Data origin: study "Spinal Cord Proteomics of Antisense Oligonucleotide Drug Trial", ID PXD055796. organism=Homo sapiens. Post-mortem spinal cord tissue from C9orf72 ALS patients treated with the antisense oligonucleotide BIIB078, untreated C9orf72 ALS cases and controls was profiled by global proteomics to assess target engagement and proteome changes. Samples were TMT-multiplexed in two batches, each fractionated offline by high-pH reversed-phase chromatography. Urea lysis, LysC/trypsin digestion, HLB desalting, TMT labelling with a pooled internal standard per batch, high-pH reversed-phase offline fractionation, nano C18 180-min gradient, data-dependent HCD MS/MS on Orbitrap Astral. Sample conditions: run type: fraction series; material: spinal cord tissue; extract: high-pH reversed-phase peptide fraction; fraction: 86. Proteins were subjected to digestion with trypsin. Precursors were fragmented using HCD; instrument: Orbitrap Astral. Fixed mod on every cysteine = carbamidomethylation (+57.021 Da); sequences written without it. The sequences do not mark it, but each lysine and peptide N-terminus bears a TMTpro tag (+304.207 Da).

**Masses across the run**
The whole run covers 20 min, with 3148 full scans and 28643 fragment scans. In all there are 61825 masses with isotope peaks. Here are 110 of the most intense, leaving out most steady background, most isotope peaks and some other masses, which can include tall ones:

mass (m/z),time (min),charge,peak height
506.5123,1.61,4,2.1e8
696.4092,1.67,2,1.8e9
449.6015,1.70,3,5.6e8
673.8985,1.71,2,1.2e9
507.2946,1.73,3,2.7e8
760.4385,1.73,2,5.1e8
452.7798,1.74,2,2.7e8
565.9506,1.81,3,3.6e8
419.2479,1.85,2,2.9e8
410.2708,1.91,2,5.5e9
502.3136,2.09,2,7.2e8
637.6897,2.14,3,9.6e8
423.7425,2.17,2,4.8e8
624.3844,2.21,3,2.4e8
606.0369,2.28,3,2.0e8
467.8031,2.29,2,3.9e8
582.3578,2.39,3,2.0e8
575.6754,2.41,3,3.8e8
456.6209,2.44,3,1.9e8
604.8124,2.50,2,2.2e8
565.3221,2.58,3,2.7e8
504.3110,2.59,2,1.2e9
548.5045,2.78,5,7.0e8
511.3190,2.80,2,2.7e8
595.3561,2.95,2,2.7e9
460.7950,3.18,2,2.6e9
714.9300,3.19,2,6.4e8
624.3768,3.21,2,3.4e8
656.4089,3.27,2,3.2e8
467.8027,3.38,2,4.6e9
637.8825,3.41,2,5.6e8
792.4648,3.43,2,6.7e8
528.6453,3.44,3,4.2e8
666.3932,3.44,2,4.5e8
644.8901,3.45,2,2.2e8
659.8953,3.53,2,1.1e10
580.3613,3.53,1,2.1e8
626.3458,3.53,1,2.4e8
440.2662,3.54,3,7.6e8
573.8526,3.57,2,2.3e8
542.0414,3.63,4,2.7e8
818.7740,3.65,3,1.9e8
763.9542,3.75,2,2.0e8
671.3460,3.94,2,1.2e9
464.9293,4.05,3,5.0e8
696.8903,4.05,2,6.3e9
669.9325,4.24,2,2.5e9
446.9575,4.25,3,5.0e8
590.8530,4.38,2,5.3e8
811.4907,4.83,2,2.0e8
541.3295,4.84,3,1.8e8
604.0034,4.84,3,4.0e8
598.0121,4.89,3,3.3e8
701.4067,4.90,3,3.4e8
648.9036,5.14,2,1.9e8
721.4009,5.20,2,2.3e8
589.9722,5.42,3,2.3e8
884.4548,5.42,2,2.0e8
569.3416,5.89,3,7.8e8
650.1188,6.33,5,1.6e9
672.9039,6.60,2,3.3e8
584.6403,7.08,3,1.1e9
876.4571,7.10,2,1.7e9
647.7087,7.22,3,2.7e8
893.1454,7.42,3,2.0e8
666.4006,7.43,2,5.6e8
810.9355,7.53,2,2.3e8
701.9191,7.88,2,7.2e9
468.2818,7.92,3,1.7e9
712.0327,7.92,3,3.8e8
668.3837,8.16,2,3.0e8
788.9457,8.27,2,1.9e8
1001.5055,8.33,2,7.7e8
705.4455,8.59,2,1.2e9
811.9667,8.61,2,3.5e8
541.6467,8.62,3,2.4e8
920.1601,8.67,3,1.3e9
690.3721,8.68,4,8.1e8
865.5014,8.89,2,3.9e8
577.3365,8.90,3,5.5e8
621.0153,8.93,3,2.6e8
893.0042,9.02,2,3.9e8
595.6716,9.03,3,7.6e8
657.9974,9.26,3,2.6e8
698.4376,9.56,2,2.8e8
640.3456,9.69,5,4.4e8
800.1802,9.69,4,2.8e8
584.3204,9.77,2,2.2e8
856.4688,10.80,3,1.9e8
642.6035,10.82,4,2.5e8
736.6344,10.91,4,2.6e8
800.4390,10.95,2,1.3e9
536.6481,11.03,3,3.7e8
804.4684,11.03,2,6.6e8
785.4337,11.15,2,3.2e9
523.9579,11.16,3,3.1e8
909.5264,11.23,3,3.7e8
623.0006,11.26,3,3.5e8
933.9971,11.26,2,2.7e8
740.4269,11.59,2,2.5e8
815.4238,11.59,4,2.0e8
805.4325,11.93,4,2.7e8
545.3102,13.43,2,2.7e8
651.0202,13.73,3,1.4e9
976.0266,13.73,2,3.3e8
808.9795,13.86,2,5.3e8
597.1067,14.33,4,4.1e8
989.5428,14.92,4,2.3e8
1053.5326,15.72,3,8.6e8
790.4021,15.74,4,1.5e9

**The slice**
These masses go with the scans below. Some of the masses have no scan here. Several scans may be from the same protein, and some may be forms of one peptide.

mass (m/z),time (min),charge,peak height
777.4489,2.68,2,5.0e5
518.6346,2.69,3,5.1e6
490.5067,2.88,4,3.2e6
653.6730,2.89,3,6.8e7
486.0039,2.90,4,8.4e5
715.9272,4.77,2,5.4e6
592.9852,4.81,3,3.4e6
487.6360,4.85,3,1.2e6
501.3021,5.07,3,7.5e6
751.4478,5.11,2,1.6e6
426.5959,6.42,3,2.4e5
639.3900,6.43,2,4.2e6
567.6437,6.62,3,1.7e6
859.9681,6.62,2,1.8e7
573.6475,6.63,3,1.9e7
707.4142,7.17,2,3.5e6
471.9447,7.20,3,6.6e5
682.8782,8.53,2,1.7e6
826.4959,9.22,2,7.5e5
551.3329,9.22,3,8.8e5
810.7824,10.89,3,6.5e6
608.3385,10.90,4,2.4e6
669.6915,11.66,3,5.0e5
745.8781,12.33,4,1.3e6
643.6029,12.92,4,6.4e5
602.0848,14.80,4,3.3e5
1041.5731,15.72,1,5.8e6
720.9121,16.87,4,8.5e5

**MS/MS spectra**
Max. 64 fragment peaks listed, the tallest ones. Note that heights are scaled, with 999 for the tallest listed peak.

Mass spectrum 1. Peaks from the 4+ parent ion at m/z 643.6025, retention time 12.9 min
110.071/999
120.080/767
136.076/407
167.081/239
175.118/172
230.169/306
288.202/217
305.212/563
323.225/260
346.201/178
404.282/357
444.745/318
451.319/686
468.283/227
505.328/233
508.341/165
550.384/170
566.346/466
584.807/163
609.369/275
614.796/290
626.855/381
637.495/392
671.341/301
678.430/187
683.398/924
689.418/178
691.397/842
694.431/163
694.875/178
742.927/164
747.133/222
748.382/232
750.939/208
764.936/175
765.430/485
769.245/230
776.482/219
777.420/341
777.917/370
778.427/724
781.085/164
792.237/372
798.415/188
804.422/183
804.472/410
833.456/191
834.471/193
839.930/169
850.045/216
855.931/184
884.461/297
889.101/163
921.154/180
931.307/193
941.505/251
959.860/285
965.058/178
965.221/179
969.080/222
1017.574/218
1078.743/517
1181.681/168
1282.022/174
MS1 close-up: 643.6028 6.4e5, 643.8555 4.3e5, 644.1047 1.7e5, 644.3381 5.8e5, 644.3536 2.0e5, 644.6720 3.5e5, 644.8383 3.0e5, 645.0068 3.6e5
Potential peptides: unknown

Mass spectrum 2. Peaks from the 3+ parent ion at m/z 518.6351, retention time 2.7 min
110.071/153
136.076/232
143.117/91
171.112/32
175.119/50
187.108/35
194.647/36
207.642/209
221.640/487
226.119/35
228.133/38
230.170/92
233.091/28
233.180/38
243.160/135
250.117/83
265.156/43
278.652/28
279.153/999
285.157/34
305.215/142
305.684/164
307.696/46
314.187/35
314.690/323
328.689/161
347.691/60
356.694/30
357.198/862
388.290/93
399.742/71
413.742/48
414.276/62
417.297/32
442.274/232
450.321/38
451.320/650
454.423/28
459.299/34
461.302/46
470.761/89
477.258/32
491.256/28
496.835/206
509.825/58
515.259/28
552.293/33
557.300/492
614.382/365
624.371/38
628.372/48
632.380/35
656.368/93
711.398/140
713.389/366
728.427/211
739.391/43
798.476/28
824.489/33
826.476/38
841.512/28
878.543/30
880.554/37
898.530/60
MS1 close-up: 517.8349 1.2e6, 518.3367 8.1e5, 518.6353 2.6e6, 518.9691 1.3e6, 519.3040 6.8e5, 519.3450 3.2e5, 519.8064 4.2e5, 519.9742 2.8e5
Potential peptides:
1. HDVGLNYK [99%]
Ion assignments: 110.071: immonium H | 136.076: immonium Y | 143.117: internal GL-CO | 171.112: internal GL | 221.640: b1++ | 228.133: internal LN | 279.153: b2++ | 285.157: internal GLN | 305.215: intact tag | 307.696: y2++ | 328.689: b3++ | 357.198: b4++ | 413.742: b5++ | 414.276: a1+ | 442.274: b1+ | 451.320: y1+ | 470.761: b6++ | 552.293: b7++ | 557.300: b2+ | 614.382: y2+ | 628.372: a3+ | 656.368: b3+ | 711.398: y3-NH3+ | 713.389: b4+ | 728.427: y3+ | 798.476: a5+ | 824.489: y4-NH3+ | 826.476: b5+ | 841.512: y4+ | 898.530: y5+

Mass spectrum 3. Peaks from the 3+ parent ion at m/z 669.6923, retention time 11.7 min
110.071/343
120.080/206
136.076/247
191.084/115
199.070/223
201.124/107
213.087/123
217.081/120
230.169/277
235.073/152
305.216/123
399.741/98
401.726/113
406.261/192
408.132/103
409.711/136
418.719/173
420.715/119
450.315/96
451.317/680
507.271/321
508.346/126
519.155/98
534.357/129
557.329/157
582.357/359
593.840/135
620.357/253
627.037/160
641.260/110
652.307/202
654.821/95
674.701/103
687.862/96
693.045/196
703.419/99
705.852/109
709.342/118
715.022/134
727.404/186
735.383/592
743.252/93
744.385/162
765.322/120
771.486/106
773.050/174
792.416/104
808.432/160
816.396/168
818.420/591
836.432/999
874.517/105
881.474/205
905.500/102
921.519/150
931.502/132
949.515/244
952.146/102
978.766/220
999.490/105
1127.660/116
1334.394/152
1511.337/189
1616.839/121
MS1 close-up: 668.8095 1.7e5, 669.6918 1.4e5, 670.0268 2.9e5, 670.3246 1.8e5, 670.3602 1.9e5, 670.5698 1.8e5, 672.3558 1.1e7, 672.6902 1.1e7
Potential peptides:
1. SDLDTLLSM[Oxidation]EMK [95%]
Ion assignments: 305.216: intact tag | 420.715: y4-H2O++ | 451.317: y1+ | 507.271: b2+ | 582.357: y2+ | 620.357: b3+ | 735.383: b4+ | 808.432: a5+ | 818.420: b5-H2O+ | 836.432: b5+ | 881.474: y5-CH4SO+ | 921.519: a6+ | 931.502: b6-H2O+ | 949.515: b6+

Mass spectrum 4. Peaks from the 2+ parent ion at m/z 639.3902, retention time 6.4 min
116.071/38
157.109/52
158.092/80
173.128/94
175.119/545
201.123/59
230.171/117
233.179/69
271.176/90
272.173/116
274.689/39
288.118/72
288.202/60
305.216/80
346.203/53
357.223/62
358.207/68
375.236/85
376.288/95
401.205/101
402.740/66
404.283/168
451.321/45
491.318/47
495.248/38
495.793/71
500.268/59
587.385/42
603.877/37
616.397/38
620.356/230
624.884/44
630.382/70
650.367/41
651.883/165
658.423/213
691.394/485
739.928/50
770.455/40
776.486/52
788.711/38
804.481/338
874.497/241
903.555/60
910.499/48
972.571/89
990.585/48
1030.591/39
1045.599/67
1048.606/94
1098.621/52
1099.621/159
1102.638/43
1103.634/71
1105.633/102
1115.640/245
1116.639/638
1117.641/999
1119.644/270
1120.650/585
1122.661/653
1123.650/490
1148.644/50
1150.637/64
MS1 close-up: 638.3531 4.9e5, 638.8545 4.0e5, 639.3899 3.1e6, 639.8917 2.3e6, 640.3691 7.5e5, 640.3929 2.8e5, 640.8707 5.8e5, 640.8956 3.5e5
Potential peptides:
1. VSEAIVSIR [99%]
Ion assignments: 157.109: y1-H2O+ | 158.092: y1-NH3+ | 175.119: y1+ | 271.176: y2-NH3+ | 288.118: internal SEA | 288.202: y2+ | 305.216: intact tag | 357.223: y3-H2O+ | 358.207: y3-NH3+ | 375.236: y3+ | 376.288: a1+ | 401.205: internal SEAI | 404.283: b1+ | 491.318: b2+ | 587.385: y5+ | 620.356: b3+ | 630.382: precursor-H2O++ | 658.423: y6+ | 691.394: b4+ | 770.455: y7-NH3+ | 776.486: a5+ | 804.481: b5+ | 874.497: y8+ | 903.555: b6+ | 972.571: b7-H2O+ | 990.585: b7+

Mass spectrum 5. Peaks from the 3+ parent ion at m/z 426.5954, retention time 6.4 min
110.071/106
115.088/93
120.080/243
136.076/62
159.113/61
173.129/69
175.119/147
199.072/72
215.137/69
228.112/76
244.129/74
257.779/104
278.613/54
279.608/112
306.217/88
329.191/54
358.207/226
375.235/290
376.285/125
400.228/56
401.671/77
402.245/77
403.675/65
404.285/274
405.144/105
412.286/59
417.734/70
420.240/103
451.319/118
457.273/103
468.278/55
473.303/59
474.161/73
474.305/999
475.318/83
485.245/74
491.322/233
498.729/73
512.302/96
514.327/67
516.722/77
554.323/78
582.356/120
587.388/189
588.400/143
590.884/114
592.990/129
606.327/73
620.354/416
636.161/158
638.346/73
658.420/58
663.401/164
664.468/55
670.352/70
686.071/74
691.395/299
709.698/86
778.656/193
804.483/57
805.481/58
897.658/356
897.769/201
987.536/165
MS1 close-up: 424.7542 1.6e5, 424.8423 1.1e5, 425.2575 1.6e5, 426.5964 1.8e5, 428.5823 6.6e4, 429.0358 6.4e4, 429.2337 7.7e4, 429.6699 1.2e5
The same neutral mass as scan 4, in a different charge state and at about the same time. The peaks in common include that scan's b2+, b3+, b4+, b5+, y1+, y3+, y5+ and y6+.
Potential peptides:
1. VSEAIVSIR [99%]
Ion assignments: 175.119: y1+ | 358.207: y3-NH3+ | 375.235: y3+ | 376.285: a1+ | 404.285: b1+ | 457.273: y4-NH3+ | 473.303: b2-H2O+ | 474.305: y4+ | 491.322: b2+ | 587.388: y5+ | 620.354: b3+ | 658.420: y6+ | 663.401: a4+ | 691.395: b4+ | 804.483: b5+ | 805.481: b5+ isotope

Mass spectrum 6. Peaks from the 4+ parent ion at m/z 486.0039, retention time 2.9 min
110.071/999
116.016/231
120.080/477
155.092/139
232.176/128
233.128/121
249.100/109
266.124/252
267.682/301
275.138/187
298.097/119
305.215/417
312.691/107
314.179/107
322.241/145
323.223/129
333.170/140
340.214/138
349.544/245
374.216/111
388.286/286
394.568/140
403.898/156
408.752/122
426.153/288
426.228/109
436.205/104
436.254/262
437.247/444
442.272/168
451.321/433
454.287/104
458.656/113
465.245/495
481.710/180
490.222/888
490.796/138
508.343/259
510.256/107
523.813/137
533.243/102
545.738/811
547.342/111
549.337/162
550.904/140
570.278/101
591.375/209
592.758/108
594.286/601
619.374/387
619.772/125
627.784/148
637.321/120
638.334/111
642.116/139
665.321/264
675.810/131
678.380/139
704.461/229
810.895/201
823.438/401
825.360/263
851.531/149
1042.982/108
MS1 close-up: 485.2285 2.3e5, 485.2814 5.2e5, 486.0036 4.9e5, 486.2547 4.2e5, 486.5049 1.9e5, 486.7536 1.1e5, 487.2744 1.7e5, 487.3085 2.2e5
Potential peptides:
1. CEACHQFIT[Dehydrated]GK [90%]
Ion assignments: 110.071: immonium H | 120.080: immonium F | 266.124: internal HQ | 298.097: internal CH | 305.215: intact tag | 426.153: internal CHQ | 426.228: y8+++ | 437.247: a1+ | 451.321: y1+ | 465.245: b1+ | 481.710: b5++ | 508.343: y2+ | 545.738: b6++ | 591.375: y3+ | 594.286: b2+ | 637.321: a3+ | 665.321: b3+ | 675.810: b8++ | 704.461: y4+ | 825.360: b4+ | 851.531: y5+

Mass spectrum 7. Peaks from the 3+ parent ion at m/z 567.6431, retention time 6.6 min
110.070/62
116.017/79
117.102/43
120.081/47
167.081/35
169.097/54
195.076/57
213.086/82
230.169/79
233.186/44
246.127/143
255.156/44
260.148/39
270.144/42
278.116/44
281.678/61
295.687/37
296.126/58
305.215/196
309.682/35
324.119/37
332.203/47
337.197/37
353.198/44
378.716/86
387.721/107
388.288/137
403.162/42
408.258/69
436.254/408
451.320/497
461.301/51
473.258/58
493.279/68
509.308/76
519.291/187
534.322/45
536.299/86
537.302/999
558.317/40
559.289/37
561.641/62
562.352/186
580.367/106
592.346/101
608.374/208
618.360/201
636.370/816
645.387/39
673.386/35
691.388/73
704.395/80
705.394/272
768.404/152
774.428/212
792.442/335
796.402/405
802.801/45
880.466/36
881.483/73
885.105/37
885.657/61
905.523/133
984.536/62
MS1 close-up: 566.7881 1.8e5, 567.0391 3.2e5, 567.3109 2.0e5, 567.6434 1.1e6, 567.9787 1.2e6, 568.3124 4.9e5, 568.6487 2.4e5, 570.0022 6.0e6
Potential peptides:
1. MTVCLET[Dehydrated]EK [70%]
2. MTVCLETE[Dehydrated]K [20%]
The site of the modification is ambiguous.
Ion assignments under the best match: 195.076: internal ET[Dehydrated]-H2O | 213.086: internal ET[Dehydrated] | 281.678: y2-H2O++ | 305.215: intact tag | 332.203: y3++ | 387.721: y4-H2O++ | 403.162: internal CLE | 408.258: a1+ | 436.254: b1+ | 451.320: y1+ | 509.308: a2+ | 519.291: b2-H2O+ | 537.302: b2+ | 561.641: precursor-H2O+++ | 562.352: y2-H2O+ | 580.367: y2+ | 608.374: a3+ | 618.360: b3-H2O+ | 636.370: b3+ | 645.387: y3-H2O+ | 768.404: a4+ | 774.428: y4-H2O+ | 792.442: y4+ | 796.402: b4+ | 905.523: y5+

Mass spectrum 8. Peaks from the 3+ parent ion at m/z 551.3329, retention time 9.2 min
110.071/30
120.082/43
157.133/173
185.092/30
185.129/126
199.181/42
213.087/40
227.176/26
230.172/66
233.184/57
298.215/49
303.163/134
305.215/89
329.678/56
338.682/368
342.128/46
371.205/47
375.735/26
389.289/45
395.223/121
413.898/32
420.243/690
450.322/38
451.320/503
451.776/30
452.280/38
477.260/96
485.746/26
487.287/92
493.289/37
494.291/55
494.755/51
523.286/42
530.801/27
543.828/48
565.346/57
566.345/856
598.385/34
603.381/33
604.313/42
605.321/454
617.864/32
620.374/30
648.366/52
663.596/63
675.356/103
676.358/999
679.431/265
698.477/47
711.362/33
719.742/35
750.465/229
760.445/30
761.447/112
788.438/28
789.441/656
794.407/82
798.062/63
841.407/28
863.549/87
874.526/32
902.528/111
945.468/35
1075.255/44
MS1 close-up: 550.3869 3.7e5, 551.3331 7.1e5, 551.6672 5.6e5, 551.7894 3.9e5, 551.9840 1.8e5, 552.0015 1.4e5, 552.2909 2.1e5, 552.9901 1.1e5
Potential peptides:
1. N[Deamidated]GQALLALDK [99%]
Ion assignments: 157.133: internal AL-CO | 185.129: internal AL | 199.181: internal LL-CO | 227.176: internal LL | 305.215: intact tag | 375.735: y4++ | 420.243: b1+ | 451.320: y1+ | 477.260: b2+ | 566.345: y2+ | 605.321: b3+ | 648.366: a4+ | 676.358: b4+ | 679.431: y3+ | 750.465: y4+ | 761.447: a5+ | 789.441: b5+ | 863.549: y5+ | 874.526: a6+ | 902.528: b6+

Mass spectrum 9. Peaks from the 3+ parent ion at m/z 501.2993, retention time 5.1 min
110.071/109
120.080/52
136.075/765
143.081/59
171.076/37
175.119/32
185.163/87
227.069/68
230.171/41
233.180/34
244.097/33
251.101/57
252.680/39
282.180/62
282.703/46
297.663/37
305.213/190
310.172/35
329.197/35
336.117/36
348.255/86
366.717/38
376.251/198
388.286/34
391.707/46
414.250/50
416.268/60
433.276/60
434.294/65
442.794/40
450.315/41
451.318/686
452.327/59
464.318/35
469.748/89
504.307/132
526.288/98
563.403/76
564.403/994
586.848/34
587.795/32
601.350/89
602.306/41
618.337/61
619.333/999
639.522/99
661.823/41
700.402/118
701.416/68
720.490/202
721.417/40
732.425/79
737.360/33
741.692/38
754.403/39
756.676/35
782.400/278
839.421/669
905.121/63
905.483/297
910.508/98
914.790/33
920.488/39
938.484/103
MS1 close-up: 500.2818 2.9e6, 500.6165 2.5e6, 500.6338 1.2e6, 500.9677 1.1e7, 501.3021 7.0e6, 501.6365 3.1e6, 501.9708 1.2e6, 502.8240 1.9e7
Potential peptides:
1. AQDYGVLK [99%]
Ion assignments: 136.075: immonium Y | 282.703: y2++ | 305.213: intact tag | 336.117: internal DYG | 348.255: a1+ | 376.251: b1+ | 434.294: y1-NH3+ | 451.318: y1+ | 504.307: b2+ | 564.403: y2+ | 602.306: b3-NH3+ | 619.333: b3+ | 720.490: y4+ | 754.403: a4+ | 782.400: b4+ | 839.421: b5+ | 920.488: b6-H2O+ | 938.484: b6+

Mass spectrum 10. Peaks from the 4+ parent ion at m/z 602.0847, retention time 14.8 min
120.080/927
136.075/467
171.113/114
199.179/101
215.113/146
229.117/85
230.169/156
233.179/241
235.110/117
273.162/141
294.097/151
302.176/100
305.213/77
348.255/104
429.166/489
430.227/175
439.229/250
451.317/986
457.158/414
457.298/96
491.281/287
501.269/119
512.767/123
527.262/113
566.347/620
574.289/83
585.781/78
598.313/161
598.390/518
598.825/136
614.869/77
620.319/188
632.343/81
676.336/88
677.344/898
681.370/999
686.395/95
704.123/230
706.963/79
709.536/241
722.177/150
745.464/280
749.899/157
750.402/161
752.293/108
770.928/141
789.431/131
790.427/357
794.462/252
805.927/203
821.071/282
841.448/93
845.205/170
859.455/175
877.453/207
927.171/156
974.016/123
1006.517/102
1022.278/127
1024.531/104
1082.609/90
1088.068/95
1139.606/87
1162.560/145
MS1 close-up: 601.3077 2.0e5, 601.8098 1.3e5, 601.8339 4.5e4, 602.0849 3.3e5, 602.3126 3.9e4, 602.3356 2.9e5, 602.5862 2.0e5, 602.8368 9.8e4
Potential peptides:
1. ADEGISFRGLFIIDDK with an M+1 precursor [90%]
Ion assignments: 120.080: immonium F | 171.113: internal GI | 229.117: internal ID | 235.110: internal SF | 305.213: intact tag | 348.255: a1+ | 451.317: y1+ | 491.281: b2+ | 566.347: y2+ | 620.319: b3+ | 677.344: b4+ | 681.370: y3+ | 790.427: b5+ | 794.462: y4+ | 859.455: b6-H2O+ | 877.453: b6+ | 1006.517: b7-H2O+ | 1024.531: b7+

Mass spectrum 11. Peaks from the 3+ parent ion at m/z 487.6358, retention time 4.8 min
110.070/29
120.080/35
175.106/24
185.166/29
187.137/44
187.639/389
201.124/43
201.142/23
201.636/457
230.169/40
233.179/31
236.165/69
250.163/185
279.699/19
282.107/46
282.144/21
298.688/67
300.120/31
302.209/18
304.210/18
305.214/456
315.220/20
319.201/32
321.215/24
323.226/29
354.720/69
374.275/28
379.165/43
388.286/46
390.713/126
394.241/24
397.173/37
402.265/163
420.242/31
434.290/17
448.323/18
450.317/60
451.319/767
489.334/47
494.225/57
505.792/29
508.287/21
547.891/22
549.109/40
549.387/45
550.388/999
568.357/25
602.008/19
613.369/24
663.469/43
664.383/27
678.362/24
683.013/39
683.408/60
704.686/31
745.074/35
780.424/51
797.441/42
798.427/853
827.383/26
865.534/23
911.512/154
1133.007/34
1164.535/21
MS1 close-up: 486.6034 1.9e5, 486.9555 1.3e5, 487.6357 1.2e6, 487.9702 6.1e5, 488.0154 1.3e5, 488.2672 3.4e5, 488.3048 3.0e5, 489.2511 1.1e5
Potential peptides:
1. PPPSDIVK [99%]
Ion assignments: 282.107: internal PSD-H2O | 282.144: internal PPS | 300.120: internal PSD | 305.214: intact tag | 374.275: a1+ | 397.173: internal PPSD | 402.265: b1+ | 434.290: y1-NH3+ | 451.319: y1+ | 550.388: y2+ | 663.469: y3+ | 683.408: b4+ | 780.424: b5-H2O+ | 798.427: b5+ | 865.534: y5+ | 911.512: b6+

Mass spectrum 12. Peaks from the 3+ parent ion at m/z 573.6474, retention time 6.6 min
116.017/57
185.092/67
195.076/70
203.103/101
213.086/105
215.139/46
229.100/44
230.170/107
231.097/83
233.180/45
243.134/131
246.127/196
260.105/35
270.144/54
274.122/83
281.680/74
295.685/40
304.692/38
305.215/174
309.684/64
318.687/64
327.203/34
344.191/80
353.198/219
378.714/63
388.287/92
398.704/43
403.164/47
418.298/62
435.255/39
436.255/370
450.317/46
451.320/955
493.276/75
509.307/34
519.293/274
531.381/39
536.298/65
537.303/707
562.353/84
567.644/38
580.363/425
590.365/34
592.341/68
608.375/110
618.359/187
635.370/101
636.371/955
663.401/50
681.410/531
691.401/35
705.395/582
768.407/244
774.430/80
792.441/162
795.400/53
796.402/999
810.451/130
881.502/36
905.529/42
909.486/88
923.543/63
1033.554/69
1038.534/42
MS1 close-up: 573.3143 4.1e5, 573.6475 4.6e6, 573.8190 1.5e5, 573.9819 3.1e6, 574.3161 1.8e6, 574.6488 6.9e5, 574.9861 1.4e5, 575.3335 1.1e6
Potential peptides:
1. MTVCLETEK [99%]
Ion assignments: 203.103: internal ET-CO | 213.086: internal ET-H2O | 215.139: internal LE-CO | 231.097: internal ET | 243.134: internal LE | 246.127: internal CL-CO | 260.105: internal VC | 274.122: internal CL | 281.680: y2-H2O++ | 305.215: intact tag | 403.164: internal CLE | 436.255: b1+ | 451.320: y1+ | 509.307: a2+ | 519.293: b2-H2O+ | 537.303: b2+ | 562.353: y2-H2O+ | 567.644: precursor-H2O+++ | 580.363: y2+ | 608.375: a3+ | 618.359: b3-H2O+ | 636.371: b3+ | 663.401: y3-H2O+ | 681.410: y3+ | 768.407: a4+ | 792.441: y4-H2O+ | 796.402: b4+ | 810.451: y4+ | 905.529: y5-H2O+ | 909.486: b5+ | 923.543: y5+ | 1038.534: b6+

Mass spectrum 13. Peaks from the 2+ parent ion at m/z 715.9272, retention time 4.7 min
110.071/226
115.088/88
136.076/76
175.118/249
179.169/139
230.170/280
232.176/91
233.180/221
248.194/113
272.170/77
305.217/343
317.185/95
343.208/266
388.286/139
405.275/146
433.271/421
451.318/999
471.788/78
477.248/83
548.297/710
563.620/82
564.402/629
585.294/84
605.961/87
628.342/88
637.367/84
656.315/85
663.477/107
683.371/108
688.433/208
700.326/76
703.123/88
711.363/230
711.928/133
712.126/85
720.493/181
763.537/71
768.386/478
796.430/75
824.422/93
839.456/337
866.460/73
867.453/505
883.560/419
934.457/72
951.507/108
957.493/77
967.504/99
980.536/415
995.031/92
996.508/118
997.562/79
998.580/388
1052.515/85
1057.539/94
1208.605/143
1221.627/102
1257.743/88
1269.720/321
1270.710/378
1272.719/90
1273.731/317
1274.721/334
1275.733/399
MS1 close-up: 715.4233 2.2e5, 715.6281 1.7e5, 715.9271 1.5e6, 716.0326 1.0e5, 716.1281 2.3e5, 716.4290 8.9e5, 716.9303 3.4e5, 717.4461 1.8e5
Against scan 9, the neutral mass is about 71.04 Da lighter. Recurring here: that scan's y1+, y2+ and y4+. Shifted by that mass: that scan's b2+ to 433.271 (b1+ here), b3+ to 548.297 (b2+ here), b4+ to 711.363 (b3+ here), b5+ to 768.386 (b4+ here), b6+ to 867.453 (b5+ here).
Potential peptides:
1. QDYGVLK [99%]
Ion assignments: 136.076: immonium Y | 305.217: intact tag | 405.275: a1+ | 433.271: b1+ | 451.318: y1+ | 548.297: b2+ | 564.402: y2+ | 663.477: y3+ | 683.371: a3+ | 711.363: b3+ | 720.493: y4+ | 768.386: b4+ | 839.456: a5+ | 867.453: b5+ | 883.560: y5+ | 980.536: b6+ | 998.580: y6+

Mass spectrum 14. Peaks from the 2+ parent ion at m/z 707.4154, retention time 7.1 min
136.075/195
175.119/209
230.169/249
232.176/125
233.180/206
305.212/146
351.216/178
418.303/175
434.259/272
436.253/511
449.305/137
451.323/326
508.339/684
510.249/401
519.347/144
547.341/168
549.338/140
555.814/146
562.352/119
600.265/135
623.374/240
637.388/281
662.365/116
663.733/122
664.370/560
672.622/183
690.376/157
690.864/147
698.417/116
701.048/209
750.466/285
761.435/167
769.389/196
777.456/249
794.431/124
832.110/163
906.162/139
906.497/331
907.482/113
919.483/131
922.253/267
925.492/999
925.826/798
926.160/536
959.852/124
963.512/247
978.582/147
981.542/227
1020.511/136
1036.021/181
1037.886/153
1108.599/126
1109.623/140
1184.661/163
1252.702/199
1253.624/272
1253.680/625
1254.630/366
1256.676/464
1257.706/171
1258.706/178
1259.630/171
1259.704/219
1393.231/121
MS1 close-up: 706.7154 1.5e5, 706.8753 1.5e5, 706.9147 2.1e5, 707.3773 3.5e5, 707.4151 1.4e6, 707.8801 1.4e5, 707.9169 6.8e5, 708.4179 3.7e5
Potential peptides:
1. MIDIEGK [99%]
Ion assignments: 436.253: b1+ | 451.323: y1+ | 508.339: y2+ | 549.338: b2+ | 637.388: y3+ | 664.370: b3+ | 698.417: precursor-H2O++ | 750.466: y4+ | 777.456: b4+ | 906.497: b5+ | 963.512: b6+ | 978.582: y6+

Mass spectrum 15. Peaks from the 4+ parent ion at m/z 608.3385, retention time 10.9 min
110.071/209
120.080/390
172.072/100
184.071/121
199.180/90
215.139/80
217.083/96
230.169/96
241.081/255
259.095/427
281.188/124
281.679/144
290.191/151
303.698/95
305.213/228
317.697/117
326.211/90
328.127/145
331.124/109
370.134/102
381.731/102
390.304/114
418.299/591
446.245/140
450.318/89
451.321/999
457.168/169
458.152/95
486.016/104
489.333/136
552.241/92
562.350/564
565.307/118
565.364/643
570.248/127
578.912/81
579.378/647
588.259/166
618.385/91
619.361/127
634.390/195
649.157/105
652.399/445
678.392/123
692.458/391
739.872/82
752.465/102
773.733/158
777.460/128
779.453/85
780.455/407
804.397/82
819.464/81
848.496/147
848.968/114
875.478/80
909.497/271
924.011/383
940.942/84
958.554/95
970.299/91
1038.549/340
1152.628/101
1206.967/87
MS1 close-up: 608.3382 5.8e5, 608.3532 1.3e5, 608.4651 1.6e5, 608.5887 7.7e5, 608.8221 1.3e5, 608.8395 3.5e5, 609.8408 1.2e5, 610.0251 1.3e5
Potential peptides:
1. LFSQEELSGNSELIQK [99%]
Ion assignments: 120.080: immonium F | 172.072: internal GN | 217.083: internal SE | 281.679: y2-NH3++ | 290.191: y2++ | 305.213: intact tag | 331.124: internal NSE | 390.304: a1+ | 418.299: b1+ | 451.321: y1+ | 562.350: y2-NH3+ | 565.364: b2+ | 579.378: y2+ | 634.390: b3-H2O+ | 652.399: b3+ | 692.458: y3+ | 752.465: a4+ | 780.455: b4+ | 909.497: b5+ | 1038.549: b6+

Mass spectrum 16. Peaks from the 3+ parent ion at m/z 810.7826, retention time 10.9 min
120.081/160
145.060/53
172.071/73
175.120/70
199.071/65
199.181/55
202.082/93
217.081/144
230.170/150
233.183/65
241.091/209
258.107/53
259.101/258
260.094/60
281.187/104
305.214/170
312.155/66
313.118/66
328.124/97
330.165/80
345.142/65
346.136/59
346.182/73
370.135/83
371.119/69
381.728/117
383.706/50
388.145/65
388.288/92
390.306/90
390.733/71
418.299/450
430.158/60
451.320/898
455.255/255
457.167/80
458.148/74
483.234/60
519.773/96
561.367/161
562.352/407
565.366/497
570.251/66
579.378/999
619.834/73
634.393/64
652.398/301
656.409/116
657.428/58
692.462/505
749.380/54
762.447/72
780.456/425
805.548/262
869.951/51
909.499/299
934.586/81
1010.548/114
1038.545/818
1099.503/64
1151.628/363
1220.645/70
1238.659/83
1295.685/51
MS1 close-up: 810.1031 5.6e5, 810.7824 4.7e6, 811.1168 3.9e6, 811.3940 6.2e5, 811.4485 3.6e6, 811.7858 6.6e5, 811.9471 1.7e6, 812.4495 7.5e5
Same neutral mass as scan 15, at another charge and at about the same time. Recurring here: scan 15's b2+, b3+, b4+, b5+, b6+, y1+, y2+ and y3+.
Potential peptides:
1. LFSQEELSGNSELIQK [99%]
Ion assignments: 120.081: immonium F | 145.060: internal SG | 172.071: internal GN | 199.071: internal SE-H2O | 202.082: internal NS | 217.081: internal SE | 241.091: internal SGN-H2O | 258.107: internal QE | 259.101: internal SGN | 305.214: intact tag | 312.155: internal ELS-H2O | 330.165: internal ELS | 345.142: internal SQE | 346.136: internal SGNS | 388.145: internal GNSE | 390.306: a1+ | 418.299: b1+ | 451.320: y1+ | 561.367: y2-H2O+ | 562.352: y2-NH3+ | 565.366: b2+ | 579.378: y2+ | 634.393: b3-H2O+ | 652.398: b3+ | 692.462: y3+ | 762.447: b4-H2O+ | 780.456: b4+ | 805.548: y4+ | 909.499: b5+ | 934.586: y5+ | 1010.548: a6+ | 1038.545: b6+ | 1151.628: b7+ | 1220.645: b8-H2O+ | 1238.659: b8+ | 1295.685: b9+

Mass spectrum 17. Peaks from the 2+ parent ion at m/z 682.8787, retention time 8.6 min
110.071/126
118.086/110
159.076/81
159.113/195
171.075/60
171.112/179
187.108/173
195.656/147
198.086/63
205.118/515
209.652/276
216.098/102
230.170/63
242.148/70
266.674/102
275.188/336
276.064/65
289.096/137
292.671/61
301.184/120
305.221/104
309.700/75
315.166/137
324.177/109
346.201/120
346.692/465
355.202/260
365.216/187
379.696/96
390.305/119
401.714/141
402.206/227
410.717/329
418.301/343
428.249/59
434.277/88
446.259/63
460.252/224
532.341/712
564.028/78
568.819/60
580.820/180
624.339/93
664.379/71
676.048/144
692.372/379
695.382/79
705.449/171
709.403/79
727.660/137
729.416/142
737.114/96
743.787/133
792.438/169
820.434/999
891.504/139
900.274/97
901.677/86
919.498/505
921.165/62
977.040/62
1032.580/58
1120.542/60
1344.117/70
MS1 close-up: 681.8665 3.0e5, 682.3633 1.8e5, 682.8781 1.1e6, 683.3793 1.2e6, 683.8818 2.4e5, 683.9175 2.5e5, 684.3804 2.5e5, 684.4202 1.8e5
Potential peptides:
1. LNCQVIGASV [99%]
Ion assignments: 118.086: y1+ | 187.108: y2-H2O+ | 198.086: internal GAS-H2O | 205.118: y2+ | 216.098: internal GAS | 242.148: internal IGA | 315.166: y4-H2O+ | 390.305: a1+ | 418.301: b1+ | 428.249: y5-H2O+ | 446.259: y5+ | 532.341: b2+ | 664.379: a3+ | 692.372: b3+ | 792.438: a4+ | 820.434: b4+ | 891.504: a5+ | 919.498: b5+ | 1032.580: b6+

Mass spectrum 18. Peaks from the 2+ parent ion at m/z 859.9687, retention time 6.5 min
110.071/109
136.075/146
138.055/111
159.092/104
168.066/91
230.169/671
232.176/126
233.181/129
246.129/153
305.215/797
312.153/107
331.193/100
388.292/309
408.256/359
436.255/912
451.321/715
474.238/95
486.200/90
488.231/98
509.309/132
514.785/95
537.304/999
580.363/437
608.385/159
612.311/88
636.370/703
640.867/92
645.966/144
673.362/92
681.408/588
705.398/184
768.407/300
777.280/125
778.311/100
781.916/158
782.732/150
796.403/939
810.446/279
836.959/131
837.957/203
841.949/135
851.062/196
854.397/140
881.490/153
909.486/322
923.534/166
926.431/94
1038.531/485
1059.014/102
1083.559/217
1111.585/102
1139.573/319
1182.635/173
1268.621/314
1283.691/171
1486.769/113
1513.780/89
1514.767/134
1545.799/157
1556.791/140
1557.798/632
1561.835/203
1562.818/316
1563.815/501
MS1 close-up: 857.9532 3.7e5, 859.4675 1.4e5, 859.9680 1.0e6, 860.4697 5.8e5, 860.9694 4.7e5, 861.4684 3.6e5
The same neutral mass as scan 12, at another charge and at about the same time. The peaks in common include scan 12's b4+, b5+, b6+, y1+, y2+, y3+, y4+ and y5+.
Potential peptides:
1. MTVCLETEK [99%]
Ion assignments: 305.215: intact tag | 408.256: a1+ | 436.255: b1+ | 451.321: y1+ | 474.238: internal TVCL | 509.309: a2+ | 537.304: b2+ | 580.363: y2+ | 608.385: a3+ | 636.370: b3+ | 681.408: y3+ | 768.407: a4+ | 796.403: b4+ | 810.446: y4+ | 881.490: a5+ | 909.486: b5+ | 923.534: y5+ | 1038.531: b6+ | 1083.559: y6+ | 1111.585: a7+ | 1139.573: b7+ | 1182.635: y7+ | 1268.621: b8+ | 1283.691: y8+

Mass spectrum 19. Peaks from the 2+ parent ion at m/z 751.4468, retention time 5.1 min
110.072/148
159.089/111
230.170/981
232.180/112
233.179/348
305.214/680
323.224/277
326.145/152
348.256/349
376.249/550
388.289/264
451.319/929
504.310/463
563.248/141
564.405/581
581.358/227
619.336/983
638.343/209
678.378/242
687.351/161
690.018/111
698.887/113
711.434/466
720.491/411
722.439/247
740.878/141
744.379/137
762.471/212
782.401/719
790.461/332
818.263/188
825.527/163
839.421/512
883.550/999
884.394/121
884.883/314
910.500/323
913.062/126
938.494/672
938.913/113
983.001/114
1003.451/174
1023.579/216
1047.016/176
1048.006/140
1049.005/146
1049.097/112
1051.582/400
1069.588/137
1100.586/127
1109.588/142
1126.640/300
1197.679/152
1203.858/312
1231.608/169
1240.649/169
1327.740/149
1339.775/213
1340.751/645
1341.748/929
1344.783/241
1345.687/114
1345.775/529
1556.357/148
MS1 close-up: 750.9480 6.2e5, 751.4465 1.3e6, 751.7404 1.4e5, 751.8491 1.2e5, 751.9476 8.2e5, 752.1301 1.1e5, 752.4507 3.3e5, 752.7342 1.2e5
Same neutral mass as scan 9, at another charge and at about the same time. Recurring here: that scan's b2+, b3+, b4+, b5+, b6+, y1+, y2+ and y4+.
Potential peptides:
1. AQDYGVLK [99%]
Ion assignments: 305.214: intact tag | 348.256: a1+ | 376.249: b1+ | 451.319: y1+ | 504.310: b2+ | 564.405: y2+ | 619.336: b3+ | 720.491: y4+ | 782.401: b4+ | 839.421: b5+ | 883.550: y5+ | 910.500: a6+ | 938.494: b6+ | 1023.579: a7+ | 1051.582: b7+ | 1126.640: y7+

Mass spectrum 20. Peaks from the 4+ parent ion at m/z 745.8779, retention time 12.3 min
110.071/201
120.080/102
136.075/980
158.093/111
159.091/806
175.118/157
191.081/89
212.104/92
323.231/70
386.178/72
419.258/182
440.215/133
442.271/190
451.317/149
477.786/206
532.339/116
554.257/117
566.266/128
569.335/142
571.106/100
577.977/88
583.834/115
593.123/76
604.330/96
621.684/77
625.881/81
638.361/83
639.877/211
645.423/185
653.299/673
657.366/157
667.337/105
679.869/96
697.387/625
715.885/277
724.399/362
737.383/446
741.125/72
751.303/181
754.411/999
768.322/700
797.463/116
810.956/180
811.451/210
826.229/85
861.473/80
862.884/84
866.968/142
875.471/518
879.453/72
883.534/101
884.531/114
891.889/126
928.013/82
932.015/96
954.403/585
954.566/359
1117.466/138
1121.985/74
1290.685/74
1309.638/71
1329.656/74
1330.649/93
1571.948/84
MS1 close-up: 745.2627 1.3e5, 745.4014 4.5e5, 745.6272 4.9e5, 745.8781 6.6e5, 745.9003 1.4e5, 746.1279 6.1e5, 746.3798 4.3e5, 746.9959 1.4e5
Potential peptides:
1. NIITHAPNLDNIELYWN[Deamidated]SYNNR with an M+1 precursor [90%]
Ion assignments: 110.071: immonium H | 136.075: immonium Y | 158.093: y1-NH3+ | 159.091: immonium W | 175.118: y1+ | 212.104: internal PN | 386.178: y3-NH3+ | 419.258: b1+ | 440.215: internal PNLD | 442.271: b5++ | 477.786: b6++ | 532.339: b2+ | 554.257: internal PNLDN | 566.266: y4+ | 639.877: b9++ | 645.423: b3+ | 653.299: y5+ | 667.337: internal PNLDNI | 697.387: b10++ | 741.125: precursor-H2O++++ | 751.303: y6-NH3+ | 754.411: b11++ | 768.322: y6+ | 810.956: b12++ | 811.451: b12++ isotope | 866.968: b13-NH3++ | 875.471: b13++ | 883.534: b5+ | 884.531: b5+ isotope | 932.015: b14++ | 954.403: y7+ | 954.566: b6+ | 1117.466: y8+

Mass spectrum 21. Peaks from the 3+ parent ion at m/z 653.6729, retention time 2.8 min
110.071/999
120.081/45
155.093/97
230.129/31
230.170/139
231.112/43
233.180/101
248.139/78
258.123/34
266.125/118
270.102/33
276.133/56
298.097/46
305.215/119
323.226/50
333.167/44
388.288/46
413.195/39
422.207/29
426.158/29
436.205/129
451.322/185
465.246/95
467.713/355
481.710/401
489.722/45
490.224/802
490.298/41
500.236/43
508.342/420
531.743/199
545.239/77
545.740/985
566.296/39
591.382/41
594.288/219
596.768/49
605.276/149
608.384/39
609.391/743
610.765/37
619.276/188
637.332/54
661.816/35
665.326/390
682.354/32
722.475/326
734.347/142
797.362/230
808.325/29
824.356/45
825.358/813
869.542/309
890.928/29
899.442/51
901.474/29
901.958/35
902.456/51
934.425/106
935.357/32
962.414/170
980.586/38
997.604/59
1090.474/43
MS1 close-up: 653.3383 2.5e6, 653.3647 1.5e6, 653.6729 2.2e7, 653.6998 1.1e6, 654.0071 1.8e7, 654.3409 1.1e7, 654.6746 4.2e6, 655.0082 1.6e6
Compared with scan 6, the neutral mass is about 18.01 Da heavier. Recurring here: scan 6's b1+, b2+, b3+, b4+, b5++, b6++, y1+ and y2+. Shifted by that mass: scan 6's y3+ to 609.391, y4+ to 722.475, y5+ to 869.542.
Potential peptides:
1. CEACHQFITGK [99%]
Ion assignments: 110.071: immonium H | 120.081: immonium F | 248.139: internal QF-CO | 266.125: internal HQ | 270.102: internal CH-CO | 276.133: internal QF | 298.097: internal CH | 305.215: intact tag | 413.195: internal HQF | 426.158: internal CHQ | 451.322: y1+ | 465.246: b1+ | 481.710: b5++ | 490.298: y6-H2O++ | 508.342: y2+ | 545.740: b6++ | 566.296: a2+ | 591.382: y3-H2O+ | 594.288: b2+ | 609.391: y3+ | 610.765: b7-NH3++ | 619.276: b7++ | 637.332: a3+ | 665.326: b3+ | 722.475: y4+ | 797.362: a4+ | 825.358: b4+ | 869.542: y5+ | 934.425: a5+ | 962.414: b5+ | 997.604: y6+ | 1090.474: b6+

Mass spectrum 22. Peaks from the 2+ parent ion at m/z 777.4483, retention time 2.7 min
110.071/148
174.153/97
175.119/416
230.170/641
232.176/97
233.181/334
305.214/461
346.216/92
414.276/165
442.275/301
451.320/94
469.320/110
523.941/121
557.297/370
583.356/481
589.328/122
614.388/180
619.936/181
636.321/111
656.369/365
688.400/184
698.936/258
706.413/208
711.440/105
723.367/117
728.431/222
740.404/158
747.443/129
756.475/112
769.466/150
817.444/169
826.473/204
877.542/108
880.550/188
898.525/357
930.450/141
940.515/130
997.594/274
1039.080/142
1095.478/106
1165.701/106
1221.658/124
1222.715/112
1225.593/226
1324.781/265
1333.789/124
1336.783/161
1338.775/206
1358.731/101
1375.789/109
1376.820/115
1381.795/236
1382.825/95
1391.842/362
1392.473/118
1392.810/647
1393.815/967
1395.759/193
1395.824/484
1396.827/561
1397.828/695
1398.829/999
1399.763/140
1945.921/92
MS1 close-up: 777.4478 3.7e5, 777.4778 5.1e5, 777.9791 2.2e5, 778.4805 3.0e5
Same neutral mass as scan 2, at another charge and at about the same time. Recurring here: that scan's b1+, b2+, b3+, b5+, y1+, y2+, y3+ and y5+.
Potential peptides:
1. HDVGLNYK [98%]
Ion assignments: 110.071: immonium H | 305.214: intact tag | 414.276: a1+ | 442.275: b1+ | 451.320: y1+ | 557.297: b2+ | 614.388: y2+ | 656.369: b3+ | 728.431: y3+ | 826.473: b5+ | 898.525: y5+ | 940.515: b6+ | 997.594: y6+

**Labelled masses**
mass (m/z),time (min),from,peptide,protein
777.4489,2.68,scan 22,HDVGLNYK,NDRG2
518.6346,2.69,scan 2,HDVGLNYK,NDRG2
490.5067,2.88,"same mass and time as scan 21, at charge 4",CEACHQFITGK,ABLIM1
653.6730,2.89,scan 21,CEACHQFITGK,ABLIM1
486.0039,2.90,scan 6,CEACHQFIT[Dehydrated]GK,ABLIM1
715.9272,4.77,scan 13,QDYGVLK,PRDX1
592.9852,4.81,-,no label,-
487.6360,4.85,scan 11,PPPSDIVK,ELMO2
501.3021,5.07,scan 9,AQDYGVLK,PRDX1
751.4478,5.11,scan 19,AQDYGVLK,PRDX1
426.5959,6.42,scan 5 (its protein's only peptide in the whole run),VSEAIVSIR,ABCC4 (rests on one peptide)
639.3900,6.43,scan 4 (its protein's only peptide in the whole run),VSEAIVSIR,ABCC4 (rests on one peptide)
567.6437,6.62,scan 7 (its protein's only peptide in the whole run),MTVCLET[Dehydrated]EK (site uncertain),BLVRA (rests on one peptide)
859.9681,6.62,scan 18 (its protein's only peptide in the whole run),MTVCLETEK,BLVRA (rests on one peptide)
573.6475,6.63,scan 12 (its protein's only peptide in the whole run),MTVCLETEK,BLVRA (rests on one peptide)
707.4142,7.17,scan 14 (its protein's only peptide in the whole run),MIDIEGK,GEMIN5 (rests on one peptide)
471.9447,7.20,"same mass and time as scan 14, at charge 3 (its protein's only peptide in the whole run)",MIDIEGK,GEMIN5 (rests on one peptide)
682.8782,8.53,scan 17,LNCQVIGASV,PRDX1
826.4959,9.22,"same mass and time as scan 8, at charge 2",N[Deamidated]GQALLALDK,ABLIM1
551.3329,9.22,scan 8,N[Deamidated]GQALLALDK,ABLIM1
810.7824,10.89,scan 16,LFSQEELSGNSELIQK,NDRG2
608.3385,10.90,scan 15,LFSQEELSGNSELIQK,NDRG2
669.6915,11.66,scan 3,SDLDTLLSM[Oxidation]EMK,ELMO2
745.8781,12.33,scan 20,NIITHAPNLDNIELYWN[Deamidated]SYNNR with an M+1 precursor,NDRG2
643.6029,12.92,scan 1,no label,-
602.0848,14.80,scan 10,ADEGISFRGLFIIDDK with an M+1 precursor,PRDX1
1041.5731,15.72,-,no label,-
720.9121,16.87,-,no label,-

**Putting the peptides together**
- Scans 2, 15, 16, 20 and 22: 3 peptides of Protein NDRG2 (NDRG2, Q9UN36). These scans cover residues 69-76, 201-216 and 219-240 of its 371 residues.
- Scans 3 and 11: 2 peptides of Engulfment and cell motility protein 2 (ELMO2, Q96JJ3). These scans cover residues 2-9 and 677-688 of its 720 residues.
- Scans 6, 8 and 21: 2 peptides of Actin-binding LIM protein 1 (ABLIM1, O14639). These scans cover residues 235-244 and 285-295 of its 778 residues.
- Scans 9, 10, 13, 17 and 19: 4 peptides of Peroxiredoxin-1 (PRDX1, Q06830). These scans cover residues 69-78 and 113-136 of its 199 residues.